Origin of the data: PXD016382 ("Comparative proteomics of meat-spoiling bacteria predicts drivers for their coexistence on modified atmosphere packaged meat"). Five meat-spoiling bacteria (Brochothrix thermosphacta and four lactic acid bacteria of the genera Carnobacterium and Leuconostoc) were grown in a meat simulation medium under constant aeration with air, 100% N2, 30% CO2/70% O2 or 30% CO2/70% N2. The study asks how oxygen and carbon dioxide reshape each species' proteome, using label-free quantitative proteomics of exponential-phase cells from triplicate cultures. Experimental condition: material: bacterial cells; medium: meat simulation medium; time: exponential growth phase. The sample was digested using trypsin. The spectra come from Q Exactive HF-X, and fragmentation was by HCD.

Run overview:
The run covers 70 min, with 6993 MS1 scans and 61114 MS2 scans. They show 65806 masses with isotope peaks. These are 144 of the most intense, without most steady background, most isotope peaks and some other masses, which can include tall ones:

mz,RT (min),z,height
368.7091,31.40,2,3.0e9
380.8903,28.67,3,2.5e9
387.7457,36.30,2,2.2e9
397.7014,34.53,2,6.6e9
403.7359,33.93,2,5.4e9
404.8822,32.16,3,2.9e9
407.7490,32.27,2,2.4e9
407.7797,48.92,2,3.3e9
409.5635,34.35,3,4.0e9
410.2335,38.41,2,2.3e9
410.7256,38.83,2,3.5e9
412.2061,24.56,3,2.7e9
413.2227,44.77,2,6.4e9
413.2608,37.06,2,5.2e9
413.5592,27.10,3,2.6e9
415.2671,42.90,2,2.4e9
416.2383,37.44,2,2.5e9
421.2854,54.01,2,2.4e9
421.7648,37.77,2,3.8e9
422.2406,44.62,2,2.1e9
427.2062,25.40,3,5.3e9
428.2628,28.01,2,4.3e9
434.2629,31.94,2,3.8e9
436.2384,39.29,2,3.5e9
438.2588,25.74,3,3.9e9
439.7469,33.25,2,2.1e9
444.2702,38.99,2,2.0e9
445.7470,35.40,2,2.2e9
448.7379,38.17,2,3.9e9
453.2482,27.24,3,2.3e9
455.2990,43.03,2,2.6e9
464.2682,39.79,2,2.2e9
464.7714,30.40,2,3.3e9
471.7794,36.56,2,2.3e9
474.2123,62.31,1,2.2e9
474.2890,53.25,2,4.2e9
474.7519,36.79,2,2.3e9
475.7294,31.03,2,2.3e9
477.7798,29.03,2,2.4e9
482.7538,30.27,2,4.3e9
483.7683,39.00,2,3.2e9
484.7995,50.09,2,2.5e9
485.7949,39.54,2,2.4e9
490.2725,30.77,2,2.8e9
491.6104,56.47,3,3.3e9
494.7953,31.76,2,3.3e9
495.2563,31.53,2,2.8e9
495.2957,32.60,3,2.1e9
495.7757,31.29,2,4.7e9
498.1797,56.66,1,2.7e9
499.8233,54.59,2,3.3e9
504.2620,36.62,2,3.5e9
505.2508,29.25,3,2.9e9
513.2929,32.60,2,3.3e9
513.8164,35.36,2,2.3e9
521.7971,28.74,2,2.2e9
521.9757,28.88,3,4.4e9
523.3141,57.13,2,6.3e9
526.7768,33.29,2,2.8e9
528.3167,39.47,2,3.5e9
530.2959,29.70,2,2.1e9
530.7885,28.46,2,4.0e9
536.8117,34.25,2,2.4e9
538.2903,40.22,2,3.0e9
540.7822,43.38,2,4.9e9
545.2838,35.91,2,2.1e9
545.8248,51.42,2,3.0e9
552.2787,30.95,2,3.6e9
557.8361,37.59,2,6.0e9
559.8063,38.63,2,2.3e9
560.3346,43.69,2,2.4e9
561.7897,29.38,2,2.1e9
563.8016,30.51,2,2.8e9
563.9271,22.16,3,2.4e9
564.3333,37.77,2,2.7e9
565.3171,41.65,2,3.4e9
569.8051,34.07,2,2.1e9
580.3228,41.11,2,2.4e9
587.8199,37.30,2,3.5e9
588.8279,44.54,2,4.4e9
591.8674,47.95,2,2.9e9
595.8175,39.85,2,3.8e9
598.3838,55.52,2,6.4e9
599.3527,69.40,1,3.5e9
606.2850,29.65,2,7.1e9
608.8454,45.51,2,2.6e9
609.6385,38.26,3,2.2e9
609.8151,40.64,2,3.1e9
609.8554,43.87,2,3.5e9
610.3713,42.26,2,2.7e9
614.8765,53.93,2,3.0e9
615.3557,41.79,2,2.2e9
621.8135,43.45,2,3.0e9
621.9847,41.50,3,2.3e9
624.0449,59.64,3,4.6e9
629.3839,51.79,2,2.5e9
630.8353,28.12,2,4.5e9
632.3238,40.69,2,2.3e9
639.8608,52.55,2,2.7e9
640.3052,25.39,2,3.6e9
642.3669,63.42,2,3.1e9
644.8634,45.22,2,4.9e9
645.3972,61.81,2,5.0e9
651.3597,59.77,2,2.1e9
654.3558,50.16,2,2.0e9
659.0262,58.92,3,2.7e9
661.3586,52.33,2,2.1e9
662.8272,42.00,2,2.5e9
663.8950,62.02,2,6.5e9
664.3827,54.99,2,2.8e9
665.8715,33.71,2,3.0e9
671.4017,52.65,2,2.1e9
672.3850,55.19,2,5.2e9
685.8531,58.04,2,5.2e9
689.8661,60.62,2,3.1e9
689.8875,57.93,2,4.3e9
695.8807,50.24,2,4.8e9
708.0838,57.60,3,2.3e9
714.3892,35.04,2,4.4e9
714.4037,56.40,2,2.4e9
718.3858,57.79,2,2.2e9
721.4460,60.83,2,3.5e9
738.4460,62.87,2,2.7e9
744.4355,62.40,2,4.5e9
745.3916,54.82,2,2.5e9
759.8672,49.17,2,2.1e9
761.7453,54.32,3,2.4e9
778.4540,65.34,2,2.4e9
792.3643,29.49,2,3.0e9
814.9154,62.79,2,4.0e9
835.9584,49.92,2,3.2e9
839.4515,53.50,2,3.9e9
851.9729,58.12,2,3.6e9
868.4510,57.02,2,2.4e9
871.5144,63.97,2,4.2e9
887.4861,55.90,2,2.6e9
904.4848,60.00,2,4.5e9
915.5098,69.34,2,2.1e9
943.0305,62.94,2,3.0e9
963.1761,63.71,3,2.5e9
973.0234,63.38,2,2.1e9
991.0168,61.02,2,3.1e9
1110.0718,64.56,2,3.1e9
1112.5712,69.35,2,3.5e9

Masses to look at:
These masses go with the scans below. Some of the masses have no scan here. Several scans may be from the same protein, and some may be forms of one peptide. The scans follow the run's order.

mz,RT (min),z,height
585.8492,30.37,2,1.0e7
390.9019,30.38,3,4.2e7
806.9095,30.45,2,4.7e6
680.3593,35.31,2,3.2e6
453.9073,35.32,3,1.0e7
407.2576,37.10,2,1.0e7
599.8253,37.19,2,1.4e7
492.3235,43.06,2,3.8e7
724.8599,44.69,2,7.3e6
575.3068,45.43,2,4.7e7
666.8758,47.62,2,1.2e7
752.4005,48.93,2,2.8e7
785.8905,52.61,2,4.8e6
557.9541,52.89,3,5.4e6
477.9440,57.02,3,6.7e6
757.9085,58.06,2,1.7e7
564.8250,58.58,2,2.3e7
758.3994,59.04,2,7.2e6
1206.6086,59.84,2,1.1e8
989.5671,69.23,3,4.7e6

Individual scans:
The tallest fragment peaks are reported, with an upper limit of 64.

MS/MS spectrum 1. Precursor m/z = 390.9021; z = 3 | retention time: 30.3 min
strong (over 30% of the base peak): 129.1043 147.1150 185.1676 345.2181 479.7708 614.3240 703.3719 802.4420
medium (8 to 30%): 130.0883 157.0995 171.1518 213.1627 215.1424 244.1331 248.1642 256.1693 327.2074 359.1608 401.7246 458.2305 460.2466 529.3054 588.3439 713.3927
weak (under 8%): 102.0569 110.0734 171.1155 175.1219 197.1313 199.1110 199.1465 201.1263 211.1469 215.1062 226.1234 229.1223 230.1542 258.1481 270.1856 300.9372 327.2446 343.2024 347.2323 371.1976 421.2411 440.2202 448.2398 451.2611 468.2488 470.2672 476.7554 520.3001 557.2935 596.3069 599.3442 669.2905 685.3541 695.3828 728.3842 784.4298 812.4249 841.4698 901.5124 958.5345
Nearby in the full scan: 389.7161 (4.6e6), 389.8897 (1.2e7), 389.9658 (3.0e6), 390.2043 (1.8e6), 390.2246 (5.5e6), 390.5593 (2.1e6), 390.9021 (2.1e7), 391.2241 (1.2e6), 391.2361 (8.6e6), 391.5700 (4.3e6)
Peak identities:
147.1150,y1 +K
248.1642,y2 +T
345.2181,y3 +P
460.2466,y4 +D
588.3439,y5 +K
703.3719,y6 +D
802.4420,y7 +V
401.7246,y7 2+
901.5124,y8 +V
451.2611,y8 2+
958.5345,y9 +G
479.7708,y9 2+
529.3054,y10 2+ +V
213.1627,b2 +IV
270.1856,b3 +G
129.1043,y1-H2O
130.0883,y1-NH3
230.1542,y2-H2O
327.2074,y3-H2O
784.4298,y7-H2O
520.3001,y10-H2O 2+
185.1676,a2
157.0995,VG internal
171.1155,PT-CO internal
171.1518,VV-CO internal
199.1110,PT internal
199.1465,VV internal
215.1062,VD internal
244.1331,DK internal
256.1693,VGV internal
343.2024,VDK internal
359.1608,DKD internal
371.1976,GVVD internal
458.2305,VDKD internal
Best hit: IVGVVDKDPTK - confident, 99%

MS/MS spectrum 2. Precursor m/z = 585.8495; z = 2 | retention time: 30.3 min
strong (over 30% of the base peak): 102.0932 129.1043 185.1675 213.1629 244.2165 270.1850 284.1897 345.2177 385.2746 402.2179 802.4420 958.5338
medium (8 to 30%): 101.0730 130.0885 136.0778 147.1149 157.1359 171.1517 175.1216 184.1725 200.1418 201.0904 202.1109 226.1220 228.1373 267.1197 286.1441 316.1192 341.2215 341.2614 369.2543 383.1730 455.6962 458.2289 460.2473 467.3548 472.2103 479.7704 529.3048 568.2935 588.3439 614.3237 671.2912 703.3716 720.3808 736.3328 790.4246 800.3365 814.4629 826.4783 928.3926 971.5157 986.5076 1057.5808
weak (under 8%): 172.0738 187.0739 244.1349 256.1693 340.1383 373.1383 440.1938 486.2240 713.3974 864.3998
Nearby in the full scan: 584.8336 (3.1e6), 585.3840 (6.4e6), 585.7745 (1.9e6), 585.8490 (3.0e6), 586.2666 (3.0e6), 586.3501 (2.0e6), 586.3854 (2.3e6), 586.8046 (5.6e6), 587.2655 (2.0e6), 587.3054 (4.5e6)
The same neutral mass as scan 1, at another charge and at about the same time. The peaks in common include that scan's y3, y4, y5, y6, y7, y9, y9 2+ and y10 2+.
Peak identities:
147.1149,y1 +K
345.2177,y3 +PT
460.2473,y4 +D
588.3439,y5 +K
703.3716,y6 +D
802.4420,y7 +V
958.5338,y9 +GV
479.7704,y9 2+
529.3048,y10 2+ +V
213.1629,b2 +IV
270.1850,b3 +G
369.2543,b4 +V
826.4783,b8
129.1043,y1-H2O
130.0885,y1-NH3
185.1675,a2
341.2614,a4
256.1693,VGV internal
458.2289,VDKD internal
Best hit: IVGVVDKDPTK - confident, 99%
Apparently also in the isolation window: GSVQEDSFM(+15.99)R, 2+, precursor 586.27. Ions: y1 175.1216, b3 244.1349, y5 671.2912, y6 800.3365, y7 928.3926

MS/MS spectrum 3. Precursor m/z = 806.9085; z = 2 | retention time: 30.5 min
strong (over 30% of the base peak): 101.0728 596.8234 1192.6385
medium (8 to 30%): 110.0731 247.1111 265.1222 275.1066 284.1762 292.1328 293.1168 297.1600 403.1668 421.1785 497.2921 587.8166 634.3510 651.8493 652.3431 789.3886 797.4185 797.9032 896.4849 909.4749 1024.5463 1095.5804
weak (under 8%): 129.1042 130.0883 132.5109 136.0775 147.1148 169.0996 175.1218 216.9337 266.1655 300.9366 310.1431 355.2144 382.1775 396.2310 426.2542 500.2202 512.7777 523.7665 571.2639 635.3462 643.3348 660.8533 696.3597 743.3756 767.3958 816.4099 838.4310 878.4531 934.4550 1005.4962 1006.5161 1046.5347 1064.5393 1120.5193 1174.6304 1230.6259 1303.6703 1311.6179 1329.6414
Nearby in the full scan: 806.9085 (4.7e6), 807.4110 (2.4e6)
Peak identities:
147.1148,y1 +K
284.1762,y2 +H
355.2144,y3 +A
426.2542,y4 +A
497.2921,y5 +A
634.3510,y6 +H
797.4185,y7 +Y
896.4849,y8 +V
1024.5463,y9 +Q
512.7777,y9 2+
1095.5804,y10 +A
1192.6385,y11 +P
596.8234,y11 2+
660.8533,y12 2+ +Q
293.1168,b2 +EY
421.1785,b3 +Q
1329.6414,b12
129.1042,y1-H2O
130.0883,y1-NH3
266.1655,y2-H2O
1303.6703,y12-NH3
652.3431,y12-NH3 2+
275.1066,b2-H2O
403.1668,b3-H2O
500.2202,b4-H2O
571.2639,b5-H2O
1311.6179,b12-H2O
265.1222,a2
797.9032,parent-H2O 2+
169.0996,PA internal
292.1328,YQ internal
297.1600,QPA internal
396.2310,PAQV internal
696.3597,PAQVYH internal
101.0728,imm. Q
110.0731,imm. H
136.0775,imm. Y
Best hit: EYQPAQVYHAAAHK - confident, 99%

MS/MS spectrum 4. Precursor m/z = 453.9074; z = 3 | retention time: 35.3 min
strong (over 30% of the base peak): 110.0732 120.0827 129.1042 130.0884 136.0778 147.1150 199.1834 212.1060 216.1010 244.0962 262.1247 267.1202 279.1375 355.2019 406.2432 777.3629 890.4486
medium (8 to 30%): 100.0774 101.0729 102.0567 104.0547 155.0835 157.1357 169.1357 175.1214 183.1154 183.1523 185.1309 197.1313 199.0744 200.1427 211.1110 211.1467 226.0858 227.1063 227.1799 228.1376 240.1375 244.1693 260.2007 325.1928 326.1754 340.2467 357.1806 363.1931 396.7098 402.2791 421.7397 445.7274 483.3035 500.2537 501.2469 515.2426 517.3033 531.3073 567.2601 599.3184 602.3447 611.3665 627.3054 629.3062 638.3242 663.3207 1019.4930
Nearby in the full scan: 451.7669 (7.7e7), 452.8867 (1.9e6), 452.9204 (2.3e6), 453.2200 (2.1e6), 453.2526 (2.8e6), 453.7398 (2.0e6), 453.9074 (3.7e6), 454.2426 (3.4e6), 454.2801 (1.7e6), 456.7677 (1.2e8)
Peak identities:
147.1150,y1 +K
363.1931,y3 +SE
500.2537,y4 +H
663.3207,y5 +Y
777.3629,y6 +N
890.4486,y7 +L
445.7274,y7 2+
1019.4930,y8 +E
227.1799,b2 +IL
129.1042,y1-H2O
130.0884,y1-NH3
501.2469,y8-H2O 2+
199.1834,a2
357.1806,LNE internal
102.0567,imm. E
110.0732,imm. H
136.0778,imm. Y
Best hit: ILNELNYHSEK - confident, 99%

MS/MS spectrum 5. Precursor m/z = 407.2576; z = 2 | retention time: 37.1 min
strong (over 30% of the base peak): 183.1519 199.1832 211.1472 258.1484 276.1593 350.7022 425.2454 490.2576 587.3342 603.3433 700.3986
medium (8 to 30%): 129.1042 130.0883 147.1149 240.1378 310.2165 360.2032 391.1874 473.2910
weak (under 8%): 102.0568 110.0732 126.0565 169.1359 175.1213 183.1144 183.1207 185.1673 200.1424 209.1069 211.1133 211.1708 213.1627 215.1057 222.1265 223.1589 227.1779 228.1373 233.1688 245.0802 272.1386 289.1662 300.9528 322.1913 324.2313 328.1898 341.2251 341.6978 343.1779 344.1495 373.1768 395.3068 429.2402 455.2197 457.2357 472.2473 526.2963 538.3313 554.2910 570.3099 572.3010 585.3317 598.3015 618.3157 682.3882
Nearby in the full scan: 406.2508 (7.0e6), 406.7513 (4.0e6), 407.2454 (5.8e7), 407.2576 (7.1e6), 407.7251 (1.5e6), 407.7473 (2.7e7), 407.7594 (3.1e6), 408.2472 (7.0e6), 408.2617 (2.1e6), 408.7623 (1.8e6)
Peak identities:
175.1213,y1 +R
289.1662,y2 +N
360.2032,y3 +A
473.2910,y4 +L
587.3342,y5 +N
227.1779,b2 +LI
341.2251,b3 +N
272.1386,y2-NH3
343.1779,y3-NH3
570.3099,y5-NH3
199.1832,a2
Best hit: LINLANR - confident, 99%

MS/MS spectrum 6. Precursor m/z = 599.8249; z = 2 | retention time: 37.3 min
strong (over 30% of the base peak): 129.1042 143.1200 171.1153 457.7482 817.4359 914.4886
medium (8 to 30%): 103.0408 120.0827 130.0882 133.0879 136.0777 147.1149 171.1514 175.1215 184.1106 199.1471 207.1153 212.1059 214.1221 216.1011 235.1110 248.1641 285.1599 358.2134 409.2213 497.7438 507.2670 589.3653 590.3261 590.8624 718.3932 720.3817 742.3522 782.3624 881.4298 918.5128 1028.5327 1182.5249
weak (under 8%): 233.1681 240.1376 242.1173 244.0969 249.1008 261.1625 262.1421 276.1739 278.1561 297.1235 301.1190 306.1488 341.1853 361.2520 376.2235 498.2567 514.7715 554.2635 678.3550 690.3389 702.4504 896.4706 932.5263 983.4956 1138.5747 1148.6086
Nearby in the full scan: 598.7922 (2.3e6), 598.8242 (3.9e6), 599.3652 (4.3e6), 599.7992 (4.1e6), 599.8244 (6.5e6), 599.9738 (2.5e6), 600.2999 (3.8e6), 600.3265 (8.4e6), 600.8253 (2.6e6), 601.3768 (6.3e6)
Peak identities:
147.1149,y1 +K
248.1641,y2 +T
376.2235,y4 +GA
507.2670,y5 +M
720.3817,y7 +NV
817.4359,y8 +P
409.2213,y8 2+
914.4886,y9 +P
457.7482,y9 2+
1028.5327,y10 +N
514.7715,y10 2+
171.1153,b2 +AV
285.1599,b3 +N
129.1042,y1-H2O
130.0882,y1-NH3
358.2134,y4-H2O
896.4706,y9-H2O
143.1200,a2
184.1106,NP-CO internal
212.1059,NP internal
214.1221,VN internal
Best hit: AVNPPNVMGATK - confident, 99%
Apparently also in the isolation window: AYALC(+57.02)ATETVSEAQKR, 3+, precursor 599.97. Ions: y1 175.1215, b2 235.1110, b3 306.1488, y6 718.3932, y8 918.5128, y10 1148.6086

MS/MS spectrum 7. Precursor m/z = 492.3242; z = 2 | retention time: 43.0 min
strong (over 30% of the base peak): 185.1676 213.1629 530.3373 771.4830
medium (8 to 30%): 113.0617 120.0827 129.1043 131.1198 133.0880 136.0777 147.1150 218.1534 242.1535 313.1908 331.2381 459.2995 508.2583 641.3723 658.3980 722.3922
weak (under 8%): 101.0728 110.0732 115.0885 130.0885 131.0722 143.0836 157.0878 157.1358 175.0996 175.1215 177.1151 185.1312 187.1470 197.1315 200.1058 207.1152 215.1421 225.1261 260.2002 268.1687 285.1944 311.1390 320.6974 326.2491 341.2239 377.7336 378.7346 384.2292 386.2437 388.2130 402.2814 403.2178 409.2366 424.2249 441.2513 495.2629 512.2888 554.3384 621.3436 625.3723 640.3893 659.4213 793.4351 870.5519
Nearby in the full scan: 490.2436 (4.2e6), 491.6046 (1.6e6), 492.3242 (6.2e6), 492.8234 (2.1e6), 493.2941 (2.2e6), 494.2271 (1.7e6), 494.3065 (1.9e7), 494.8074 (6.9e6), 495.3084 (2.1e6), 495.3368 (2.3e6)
Peak identities:
147.1150,y1 +K
218.1534,y2 +A
331.2381,y3 +L
402.2814,y4 +A
459.2995,y5 +G
530.3373,y6 +A
658.3980,y7 +Q
771.4830,y8 +L
386.2437,y8 2+
870.5519,y9 +V
213.1629,b2 +LV
326.2491,b3 +L
129.1043,y1-H2O
130.0885,y1-NH3
641.3723,y7-NH3
377.7336,y8-NH3 2+
185.1676,a2
157.1358,AL-CO internal
185.1312,AL internal
200.1058,QA internal
242.1535,LQ internal
313.1908,LQA internal
341.2239,VLQ internal
101.0728,imm. Q
Best hit: LVLQAGALAK - likely, 80%; or LVIQAGALAK - unlikely, 15%
I/L variants: identical fragment masses.

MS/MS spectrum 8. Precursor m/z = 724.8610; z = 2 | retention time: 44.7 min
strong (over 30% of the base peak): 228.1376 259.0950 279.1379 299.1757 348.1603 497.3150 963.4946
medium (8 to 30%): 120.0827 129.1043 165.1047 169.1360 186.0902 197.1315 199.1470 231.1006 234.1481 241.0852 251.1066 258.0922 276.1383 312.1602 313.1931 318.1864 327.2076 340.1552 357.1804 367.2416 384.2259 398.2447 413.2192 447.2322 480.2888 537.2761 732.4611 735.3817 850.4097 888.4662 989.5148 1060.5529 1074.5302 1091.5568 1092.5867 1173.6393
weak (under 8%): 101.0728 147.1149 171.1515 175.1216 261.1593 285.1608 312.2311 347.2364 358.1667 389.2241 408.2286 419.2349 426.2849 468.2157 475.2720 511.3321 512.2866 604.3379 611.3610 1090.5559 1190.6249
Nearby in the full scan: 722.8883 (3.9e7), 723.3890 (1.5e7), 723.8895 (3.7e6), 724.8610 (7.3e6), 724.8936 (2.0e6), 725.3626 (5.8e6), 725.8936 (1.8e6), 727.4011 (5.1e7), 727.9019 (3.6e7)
Peak identities:
147.1149,y1 +K
234.1481,y2 +S
347.2364,y3 +I
604.3379,y5 +EQ
735.3817,y6 +M
850.4097,y7 +D
963.4946,y8 +L
1091.5568,y9 +Q
1190.6249,y10 +V
259.0950,b2 +EE
358.1667,b3 +V
129.1043,y1-H2O
1074.5302,y9-NH3
537.2761,y9-H2O 2+
241.0852,b2-H2O
340.1552,b3-H2O
468.2157,b4-H2O
231.1006,a2
357.1804,EVQ internal
101.0728,imm. Q
Best hit: EEVQLDMEQISK - confident, 99%

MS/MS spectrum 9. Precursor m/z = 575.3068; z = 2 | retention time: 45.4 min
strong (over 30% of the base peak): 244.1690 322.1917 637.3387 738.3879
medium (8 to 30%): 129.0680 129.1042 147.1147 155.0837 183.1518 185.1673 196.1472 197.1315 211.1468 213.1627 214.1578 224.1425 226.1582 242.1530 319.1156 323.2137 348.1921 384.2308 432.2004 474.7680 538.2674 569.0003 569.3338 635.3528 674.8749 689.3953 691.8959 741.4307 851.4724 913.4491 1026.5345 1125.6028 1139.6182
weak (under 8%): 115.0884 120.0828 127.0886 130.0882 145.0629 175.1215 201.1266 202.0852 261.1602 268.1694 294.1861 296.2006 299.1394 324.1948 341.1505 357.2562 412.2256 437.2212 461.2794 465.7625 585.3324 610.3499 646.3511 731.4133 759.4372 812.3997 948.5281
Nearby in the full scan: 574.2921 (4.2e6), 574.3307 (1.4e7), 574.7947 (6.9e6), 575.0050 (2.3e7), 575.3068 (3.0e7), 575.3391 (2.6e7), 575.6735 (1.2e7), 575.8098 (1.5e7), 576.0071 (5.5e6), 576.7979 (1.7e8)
Peak identities:
175.1215,y1 +R
322.1917,y2 +F
437.2212,y3 +D
538.2674,y4 +T
637.3387,y5 +V
738.3879,y6 +T
851.4724,y7 +L
948.5281,y8 +P
474.7680,y8 2+
145.0629,b2 +SG
202.0852,b3 +G
299.1394,b4 +P
412.2256,b5 +L
465.7625,y8-H2O 2+
384.2308,a5
268.1694,GPL internal
120.0828,imm. F
Best hit: SGGPLTVTDFR - confident, 99%

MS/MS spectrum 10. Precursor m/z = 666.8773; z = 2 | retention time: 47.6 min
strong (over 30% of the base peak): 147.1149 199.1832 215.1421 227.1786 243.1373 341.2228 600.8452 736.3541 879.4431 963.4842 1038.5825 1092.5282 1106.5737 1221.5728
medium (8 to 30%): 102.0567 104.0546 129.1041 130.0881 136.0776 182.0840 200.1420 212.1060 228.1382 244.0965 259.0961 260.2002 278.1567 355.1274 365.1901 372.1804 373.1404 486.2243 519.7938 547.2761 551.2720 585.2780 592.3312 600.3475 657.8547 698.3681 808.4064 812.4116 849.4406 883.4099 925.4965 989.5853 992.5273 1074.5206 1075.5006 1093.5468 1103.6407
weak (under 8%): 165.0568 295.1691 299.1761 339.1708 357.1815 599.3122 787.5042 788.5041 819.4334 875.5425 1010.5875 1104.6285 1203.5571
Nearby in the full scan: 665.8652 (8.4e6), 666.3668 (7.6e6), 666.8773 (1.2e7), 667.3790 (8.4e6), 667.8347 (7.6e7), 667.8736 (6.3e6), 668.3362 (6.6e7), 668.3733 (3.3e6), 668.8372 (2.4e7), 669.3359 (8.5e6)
Relative to scan 5, the neutral mass is about 519.24 Da heavier. Recurring here: that scan's b2 and b3. Shifted by that mass: that scan's y2 to 808.4064 (y6 here), y3 to 879.4431 (y7 here), y4 to 992.5273 (y8 here), y5 to 1106.5737 (y9 here).
Peak identities:
182.0840,y1 +Y
295.1691,y2 +I
808.4064,y6
879.4431,y7 +A
992.5273,y8 +L
1106.5737,y9 +N
227.1786,b2 +LI
341.2228,b3 +N
1038.5825,b9
519.7938,b9 2+
339.1708,y5-NH3 2+
199.1832,a2
1010.5875,a9
299.1761,NLA internal
357.1815,NEI internal
102.0567,imm. E
136.0776,imm. Y
Best hit: LINLANRNEIY - confident, 99%

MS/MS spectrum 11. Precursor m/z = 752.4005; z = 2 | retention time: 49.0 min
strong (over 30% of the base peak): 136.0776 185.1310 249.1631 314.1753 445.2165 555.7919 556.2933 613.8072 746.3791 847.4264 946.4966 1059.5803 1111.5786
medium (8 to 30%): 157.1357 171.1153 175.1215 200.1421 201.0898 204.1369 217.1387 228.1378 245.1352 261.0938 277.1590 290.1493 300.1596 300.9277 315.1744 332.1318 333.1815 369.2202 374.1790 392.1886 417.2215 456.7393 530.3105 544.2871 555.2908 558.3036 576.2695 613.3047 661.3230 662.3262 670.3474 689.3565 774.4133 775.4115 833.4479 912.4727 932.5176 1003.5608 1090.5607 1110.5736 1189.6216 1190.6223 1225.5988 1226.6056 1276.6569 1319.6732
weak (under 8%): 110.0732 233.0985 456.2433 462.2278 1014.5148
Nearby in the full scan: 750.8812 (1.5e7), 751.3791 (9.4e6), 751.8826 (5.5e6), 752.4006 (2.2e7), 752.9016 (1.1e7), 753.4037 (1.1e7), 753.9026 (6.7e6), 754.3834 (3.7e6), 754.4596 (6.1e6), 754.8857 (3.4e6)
Peak identities:
204.1369,y2 +GK
333.1815,y3 +E
462.2278,y4 +E
576.2695,y5 +N
689.3565,y6 +L
746.3791,y7 +G
847.4264,y8 +T
946.4966,y9 +V
1059.5803,y10 +I
1190.6223,y11 +M
1319.6732,y12 +E
185.1310,b2 +IA
314.1753,b3 +E
445.2165,b4 +M
558.3036,b5 +I
315.1744,y3-H2O
157.1357,a2
417.2215,a4
530.3105,a5
171.1153,GL internal
201.0898,AE internal
217.1387,MI-CO internal
233.0985,EM-CO internal
245.1352,MI internal
261.0938,EM internal
332.1318,AEM internal
374.1790,EMI internal
Best hit: IAEMIVTGLNEEGK - confident, 99%
Apparently also in the isolation window: NLSDAAVSTVEIER, 2+, precursor 752.40. Ions: y1 175.1215, b2 228.1378, y7 833.4479, y8 932.5176, y9 1003.5608, y11 1189.6216, y12 1276.6569

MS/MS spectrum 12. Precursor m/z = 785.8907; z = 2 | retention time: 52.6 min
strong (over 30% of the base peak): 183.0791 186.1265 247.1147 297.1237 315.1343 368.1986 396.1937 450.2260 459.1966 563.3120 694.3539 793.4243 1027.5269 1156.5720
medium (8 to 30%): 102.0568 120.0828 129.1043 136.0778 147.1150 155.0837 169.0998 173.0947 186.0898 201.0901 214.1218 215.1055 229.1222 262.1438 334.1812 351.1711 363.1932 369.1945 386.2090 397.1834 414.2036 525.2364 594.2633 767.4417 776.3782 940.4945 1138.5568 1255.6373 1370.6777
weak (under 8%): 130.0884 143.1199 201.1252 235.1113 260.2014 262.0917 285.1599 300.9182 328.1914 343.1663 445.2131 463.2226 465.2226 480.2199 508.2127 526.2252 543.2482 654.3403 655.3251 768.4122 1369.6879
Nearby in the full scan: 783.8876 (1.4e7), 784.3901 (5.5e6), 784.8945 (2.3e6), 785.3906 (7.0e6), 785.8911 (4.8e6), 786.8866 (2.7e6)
Peak identities:
147.1150,y1 +K
262.1438,y2 +D
363.1932,y3 +T
450.2260,y4 +S
563.3120,y5 +I
694.3539,y6 +M
793.4243,y7 +V
940.4945,y8 +F
1027.5269,y9 +S
1156.5720,y10 +E
1255.6373,y11 +V
1369.6879,y12 +N
201.0901,b2 +EA
315.1343,b3 +N
414.2036,b4 +V
543.2482,b5 +E
129.1043,y1-H2O
130.0884,y1-NH3
1138.5568,y10-H2O
183.0791,b2-H2O
297.1237,b3-H2O
396.1937,b4-H2O
525.2364,b5-H2O
526.2252,b5-NH3
102.0568,a1
173.0947,a2
386.2090,a4
776.3782,parent-H2O 2+
186.0898,AN internal
186.1265,NV-CO internal
201.1252,IS internal
214.1218,NV internal
229.1222,VE internal
235.1113,SF internal
285.1599,ANV internal
334.1812,SFV internal
343.1663,NVE internal
463.2226,VESF internal
465.2226,SFVM internal
120.0828,imm. F
Best hit: EANVESFVMISTDK picked at isotope +1 - confident, 99%

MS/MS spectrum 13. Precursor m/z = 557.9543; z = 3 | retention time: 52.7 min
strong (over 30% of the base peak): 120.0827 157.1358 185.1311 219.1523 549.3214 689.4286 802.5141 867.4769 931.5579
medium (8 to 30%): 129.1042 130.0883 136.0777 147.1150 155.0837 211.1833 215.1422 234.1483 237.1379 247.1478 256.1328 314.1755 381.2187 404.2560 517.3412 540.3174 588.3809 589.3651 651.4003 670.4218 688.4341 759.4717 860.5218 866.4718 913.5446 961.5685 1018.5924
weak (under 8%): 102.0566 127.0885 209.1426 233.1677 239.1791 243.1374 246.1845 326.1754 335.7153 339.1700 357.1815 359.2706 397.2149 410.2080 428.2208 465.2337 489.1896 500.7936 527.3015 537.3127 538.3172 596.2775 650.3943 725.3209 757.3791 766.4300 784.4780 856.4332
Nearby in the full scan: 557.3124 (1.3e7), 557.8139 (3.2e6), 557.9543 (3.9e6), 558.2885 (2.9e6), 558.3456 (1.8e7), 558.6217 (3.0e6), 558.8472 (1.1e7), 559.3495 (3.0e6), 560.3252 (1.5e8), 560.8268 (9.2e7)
Peak identities:
147.1150,y1 +K
670.4218,y6
335.7153,y6 2+
237.1379,b2 +HV
465.2337,b4 +PM
596.2775,b5 +M
725.3209,b6 +E
129.1042,y1-H2O
130.0883,y1-NH3
209.1426,a2
102.0566,imm. E
136.0777,imm. Y
Best hit: HVPMMEYNPIEALK - probable, 90%
Apparently also in the isolation window: AIELTALGLSK, 2+, precursor 558.34. Ions: b2 185.1311, y2 234.1483, b3 314.1755, y4 404.2560, y5 517.3412, y6 588.3809, y7 689.4286, y8 802.5141, y9 931.5579

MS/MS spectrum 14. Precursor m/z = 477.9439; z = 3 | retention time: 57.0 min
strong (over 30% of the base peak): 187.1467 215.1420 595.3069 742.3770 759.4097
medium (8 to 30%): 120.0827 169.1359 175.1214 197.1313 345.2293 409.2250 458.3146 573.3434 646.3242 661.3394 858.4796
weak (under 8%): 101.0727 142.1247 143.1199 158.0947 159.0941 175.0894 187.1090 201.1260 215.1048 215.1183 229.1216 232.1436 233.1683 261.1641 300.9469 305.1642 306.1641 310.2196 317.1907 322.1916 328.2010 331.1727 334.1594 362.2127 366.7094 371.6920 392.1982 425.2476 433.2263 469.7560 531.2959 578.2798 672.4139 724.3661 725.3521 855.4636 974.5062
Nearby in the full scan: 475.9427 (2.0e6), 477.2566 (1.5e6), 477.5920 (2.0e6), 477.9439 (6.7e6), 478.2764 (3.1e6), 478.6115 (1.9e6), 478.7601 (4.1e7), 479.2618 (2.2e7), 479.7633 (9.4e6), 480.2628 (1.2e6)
Peak identities:
175.1214,y1 +R
232.1436,y2 +G
345.2293,y3 +L
458.3146,y4 +L
573.3434,y5 +D
672.4139,y6 +V
433.2263,b3 +FRE
661.3394,b5 +ID
331.1727,b5 2+
974.5062,b8 +VVD
158.0947,y1-NH3
215.1183,y2-NH3
328.2010,y3-NH3
120.0827,imm. F
Best hit: FREIDVVDLLGR - confident, 99%
Apparently also in the isolation window: TLFWSFR, 2+, precursor 478.76. Ions: b2 215.1420, y2 322.1916, b3 362.2127, y3 409.2250, y4 595.3069, y5 742.3770, y6 855.4636

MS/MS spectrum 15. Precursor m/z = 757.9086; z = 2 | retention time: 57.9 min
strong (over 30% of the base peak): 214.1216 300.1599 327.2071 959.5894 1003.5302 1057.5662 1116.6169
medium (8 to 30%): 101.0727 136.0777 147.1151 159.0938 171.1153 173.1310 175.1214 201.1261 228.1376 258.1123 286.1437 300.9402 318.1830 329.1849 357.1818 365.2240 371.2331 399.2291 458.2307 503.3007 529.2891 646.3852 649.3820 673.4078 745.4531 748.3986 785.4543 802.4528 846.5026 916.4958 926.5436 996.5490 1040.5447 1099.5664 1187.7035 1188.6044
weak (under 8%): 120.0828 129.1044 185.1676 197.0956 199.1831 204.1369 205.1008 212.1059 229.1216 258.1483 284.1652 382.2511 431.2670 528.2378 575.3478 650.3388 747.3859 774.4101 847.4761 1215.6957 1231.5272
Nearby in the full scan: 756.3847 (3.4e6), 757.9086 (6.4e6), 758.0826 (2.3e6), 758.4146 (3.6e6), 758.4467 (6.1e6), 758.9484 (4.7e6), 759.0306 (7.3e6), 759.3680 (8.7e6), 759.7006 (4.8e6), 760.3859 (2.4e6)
Peak identities:
147.1151,y1 +K
204.1369,y2 +G
318.1830,y3 +N
431.2670,y4 +L
774.4101,y7 +EDV
1057.5662,y10 +PSV
529.2891,y10 2+
1188.6044,y11 +M
214.1216,b2 +VN
327.2071,b3 +L
129.1044,y1-H2O
1040.5447,y10-NH3
197.0956,b2-NH3
284.1652,PSV internal
528.2378,PSVED internal
Best hit: VNLMPSVEDVLNGK - confident, 99%
Apparently also in the isolation window: TVQEVLTVASLVEK, 2+, precursor 758.45. Ions: b2 201.1261, b3 329.1849, b4 458.2307, y5 575.3478, y6 646.3852, y7 745.4531, y8 846.5026, y9 959.5894, y11 1187.7035

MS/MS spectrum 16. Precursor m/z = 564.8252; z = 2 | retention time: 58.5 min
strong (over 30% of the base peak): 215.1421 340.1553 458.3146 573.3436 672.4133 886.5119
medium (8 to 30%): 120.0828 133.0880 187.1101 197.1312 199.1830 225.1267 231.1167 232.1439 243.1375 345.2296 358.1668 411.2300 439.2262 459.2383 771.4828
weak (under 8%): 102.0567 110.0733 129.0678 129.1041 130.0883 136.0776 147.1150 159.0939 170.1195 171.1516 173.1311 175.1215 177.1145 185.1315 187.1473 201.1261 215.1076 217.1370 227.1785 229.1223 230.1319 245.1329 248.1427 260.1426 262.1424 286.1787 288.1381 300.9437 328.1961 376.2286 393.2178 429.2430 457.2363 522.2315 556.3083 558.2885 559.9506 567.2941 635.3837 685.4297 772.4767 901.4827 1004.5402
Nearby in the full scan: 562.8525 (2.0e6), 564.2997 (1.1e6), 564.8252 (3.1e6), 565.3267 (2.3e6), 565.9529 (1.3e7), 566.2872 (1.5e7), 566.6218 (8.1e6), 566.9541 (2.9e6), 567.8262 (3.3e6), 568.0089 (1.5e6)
Against scan 14, this peptide measures about 303.17 Da lighter. Recurring here: that scan's y1, y2, y3, y4, y5 and y6. Shifted by that mass: scan 14's b5 to 358.1668 (b3 here).
Peak identities:
175.1215,y1 +R
232.1439,y2 +G
345.2296,y3 +L
458.3146,y4 +L
573.3436,y5 +D
672.4133,y6 +V
771.4828,y7 +V
886.5119,y8 +D
243.1375,b2 +EI
358.1668,b3 +D
457.2363,b4 +V
556.3083,b5 +V
328.1961,y6-NH3 2+
225.1267,b2-H2O
340.1553,b3-H2O
439.2262,b4-H2O
102.0567,a1
215.1421,a2
429.2430,a4
187.1101,DV-CO internal
199.1830,LL-CO internal
201.1261,ID-CO internal
215.1076,DV internal
227.1785,LL internal
229.1223,ID internal
Best hit: EIDVVDLLGR - confident, 99%

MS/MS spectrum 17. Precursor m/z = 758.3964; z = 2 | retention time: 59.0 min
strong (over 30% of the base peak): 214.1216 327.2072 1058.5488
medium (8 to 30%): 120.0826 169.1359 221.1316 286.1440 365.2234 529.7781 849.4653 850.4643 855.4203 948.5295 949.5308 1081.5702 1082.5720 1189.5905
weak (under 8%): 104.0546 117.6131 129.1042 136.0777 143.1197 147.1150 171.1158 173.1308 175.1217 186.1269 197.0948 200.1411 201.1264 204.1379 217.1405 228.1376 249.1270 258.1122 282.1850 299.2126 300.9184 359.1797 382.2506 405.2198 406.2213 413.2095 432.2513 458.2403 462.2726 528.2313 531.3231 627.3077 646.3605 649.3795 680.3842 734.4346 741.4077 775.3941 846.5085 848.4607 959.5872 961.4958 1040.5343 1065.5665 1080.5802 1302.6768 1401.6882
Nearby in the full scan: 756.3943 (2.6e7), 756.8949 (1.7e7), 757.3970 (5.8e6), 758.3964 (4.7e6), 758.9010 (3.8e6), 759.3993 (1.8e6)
Relative to scan 15, this peptide measures about 0.98 Da heavier. Recurring here: scan 15's b2, b3, y1 and y2. Shifted by that mass, divided by the ion's charge: scan 15's y4 to 432.2513, y7 to 775.3941, y10 to 1058.5488, y10 2+ to 529.7781, y11 to 1189.5905.
Peak identities:
147.1150,y1 +K
204.1379,y2 +G
432.2513,y4 +LN(+0.98)
531.3231,y5 +V
775.3941,y7 +ED
961.4958,y9 +SV
1058.5488,y10 +P
529.7781,y10 2+
1189.5905,y11 +M
1302.6768,y12 +L
214.1216,b2 +VN
327.2072,b3 +L
741.4077,b7
129.1042,y1-H2O
1040.5343,y10-H2O
197.0948,b2-NH3
186.1269,a2
299.2126,a3
200.1411,NL-CO internal
228.1376,NL internal
286.1440,LN(+0.98)G internal
359.1797,NLM internal
413.2095,PSVE internal
627.3077,PSVEDV internal
104.0546,imm. M
Best hit: VNLMPSVEDVLN(+0.98)GK - confident, 98%

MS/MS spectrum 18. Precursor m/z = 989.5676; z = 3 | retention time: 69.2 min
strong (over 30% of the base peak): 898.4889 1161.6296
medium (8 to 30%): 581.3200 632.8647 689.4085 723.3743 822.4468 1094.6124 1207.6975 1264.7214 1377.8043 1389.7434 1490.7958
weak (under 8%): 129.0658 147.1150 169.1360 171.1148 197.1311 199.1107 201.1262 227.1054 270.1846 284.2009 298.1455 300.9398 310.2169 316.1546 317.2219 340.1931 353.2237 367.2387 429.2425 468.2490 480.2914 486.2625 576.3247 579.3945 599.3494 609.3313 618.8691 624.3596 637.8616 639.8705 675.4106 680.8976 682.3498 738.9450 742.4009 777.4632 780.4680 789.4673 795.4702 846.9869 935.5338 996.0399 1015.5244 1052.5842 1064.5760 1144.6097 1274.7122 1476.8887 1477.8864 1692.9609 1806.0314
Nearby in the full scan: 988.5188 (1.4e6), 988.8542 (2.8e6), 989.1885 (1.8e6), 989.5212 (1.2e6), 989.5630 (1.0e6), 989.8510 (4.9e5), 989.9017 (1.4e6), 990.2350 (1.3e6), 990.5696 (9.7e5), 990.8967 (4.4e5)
Peak identities:
147.1150,y1 +K
317.2219,y3 +GI
480.2914,y4 +Y
609.3313,y5 +E
723.3743,y6 +N
822.4468,y7 +V
935.5338,y8 +I
1064.5760,y9 +E
1161.6296,y10 +P
581.3200,y10 2+
1274.7122,y11 +I
637.8616,y11 2+
1389.7434,y12 +D
1490.7958,y13 +T
742.4009,b6
898.4889,b8 +GV
1094.6124,b10 +PV
1207.6975,b11 +I
1264.7214,b12 +G
632.8647,b12 2+
1377.8043,b13 +L
689.4085,b13 2+
1476.8887,b14 +V
738.9450,b14 2+
789.4673,b15 2+ +T
1692.9609,b16 +D
846.9869,b16 2+
1806.0314,b17 +I
1144.6097,y10-NH3
680.8976,b13-NH3 2+
780.4680,b15-H2O 2+
169.1360,VP-CO internal
171.1148,IG internal
197.1311,VP internal
199.1107,PE-CO internal
201.1262,VT internal
227.1054,PE internal
270.1846,VIG internal
284.2009,IGL internal
298.1455,VTD-H2O internal
310.2169,PVI internal
316.1546,VTD internal
340.1931,IPE internal
353.2237,GVPV internal
367.2387,PVIG internal
429.2425,LVTD internal
579.3945,PVIGLV internal
682.3498,PEIVNE internal
1477.8864,b14 iso1
Best hit: LNTYLHGVPVIGLVTDIPEIVNEYGIK - probable, 90%

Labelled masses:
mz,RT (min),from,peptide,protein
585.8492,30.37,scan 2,IVGVVDKDPTK,Polysaccharide biosynthesis protein (A0A2R7ZYX8)
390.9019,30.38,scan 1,IVGVVDKDPTK,Polysaccharide biosynthesis protein (A0A2R7ZYX8)
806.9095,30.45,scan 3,EYQPAQVYHAAAHK,Polysaccharide biosynthesis protein (A0A2R7ZYX8)
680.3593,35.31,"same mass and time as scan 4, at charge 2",ILNELNYHSEK,Polysaccharide biosynthesis protein (A0A2R7ZYX8)
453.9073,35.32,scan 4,ILNELNYHSEK,Polysaccharide biosynthesis protein (A0A2R7ZYX8)
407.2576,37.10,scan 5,LINLANR,Polysaccharide biosynthesis protein (A0A2R7ZYX8)
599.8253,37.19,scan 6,AVNPPNVMGATK,Polysaccharide biosynthesis protein (A0A2R7ZYX8)
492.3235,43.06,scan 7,LVLQAGALAK (I or L uncertain),Polysaccharide biosynthesis protein (A0A2R7ZYX8)
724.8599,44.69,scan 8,EEVQLDMEQISK,Polysaccharide biosynthesis protein (A0A2R7ZYX8)
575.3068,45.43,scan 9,SGGPLTVTDFR,Polysaccharide biosynthesis protein (A0A2R7ZYX8)
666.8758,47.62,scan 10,LINLANRNEIY,Polysaccharide biosynthesis protein (A0A2R7ZYX8)
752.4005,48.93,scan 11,IAEMIVTGLNEEGK,Polysaccharide biosynthesis protein (A0A2R7ZYX8)
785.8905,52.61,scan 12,EANVESFVMISTDK picked at isotope +1,Polysaccharide biosynthesis protein (A0A2R7ZYX8)
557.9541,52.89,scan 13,HVPMMEYNPIEALK,Polysaccharide biosynthesis protein (A0A2R7ZYX8)
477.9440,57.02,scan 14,FREIDVVDLLGR,Polysaccharide biosynthesis protein (A0A2R7ZYX8)
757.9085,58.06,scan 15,VNLMPSVEDVLNGK,Polysaccharide biosynthesis protein (A0A2R7ZYX8)
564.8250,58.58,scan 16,EIDVVDLLGR,Polysaccharide biosynthesis protein (A0A2R7ZYX8)
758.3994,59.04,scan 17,VNLMPSVEDVLN(+0.98)GK,Polysaccharide biosynthesis protein (A0A2R7ZYX8)
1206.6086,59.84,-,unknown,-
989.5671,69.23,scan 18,LNTYLHGVPVIGLVTDIPEIVNEYGIK,Polysaccharide biosynthesis protein (A0A2R7ZYX8)

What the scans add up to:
- Scans 1, 2, 3, 4, 5, 6, 7, 8, 9, 10, 11, 12, 13, 14, 15, 16, 17 and 18: 16 peptides of Polysaccharide biosynthesis protein (CKN69_01930, A0A2R7ZYX8). These scans cover residues 123-133, 168-205, 233-246, 252-275, 353-380, 395-420, 422-435, 463-473, 487-496 and 593-603 of its 603 residues.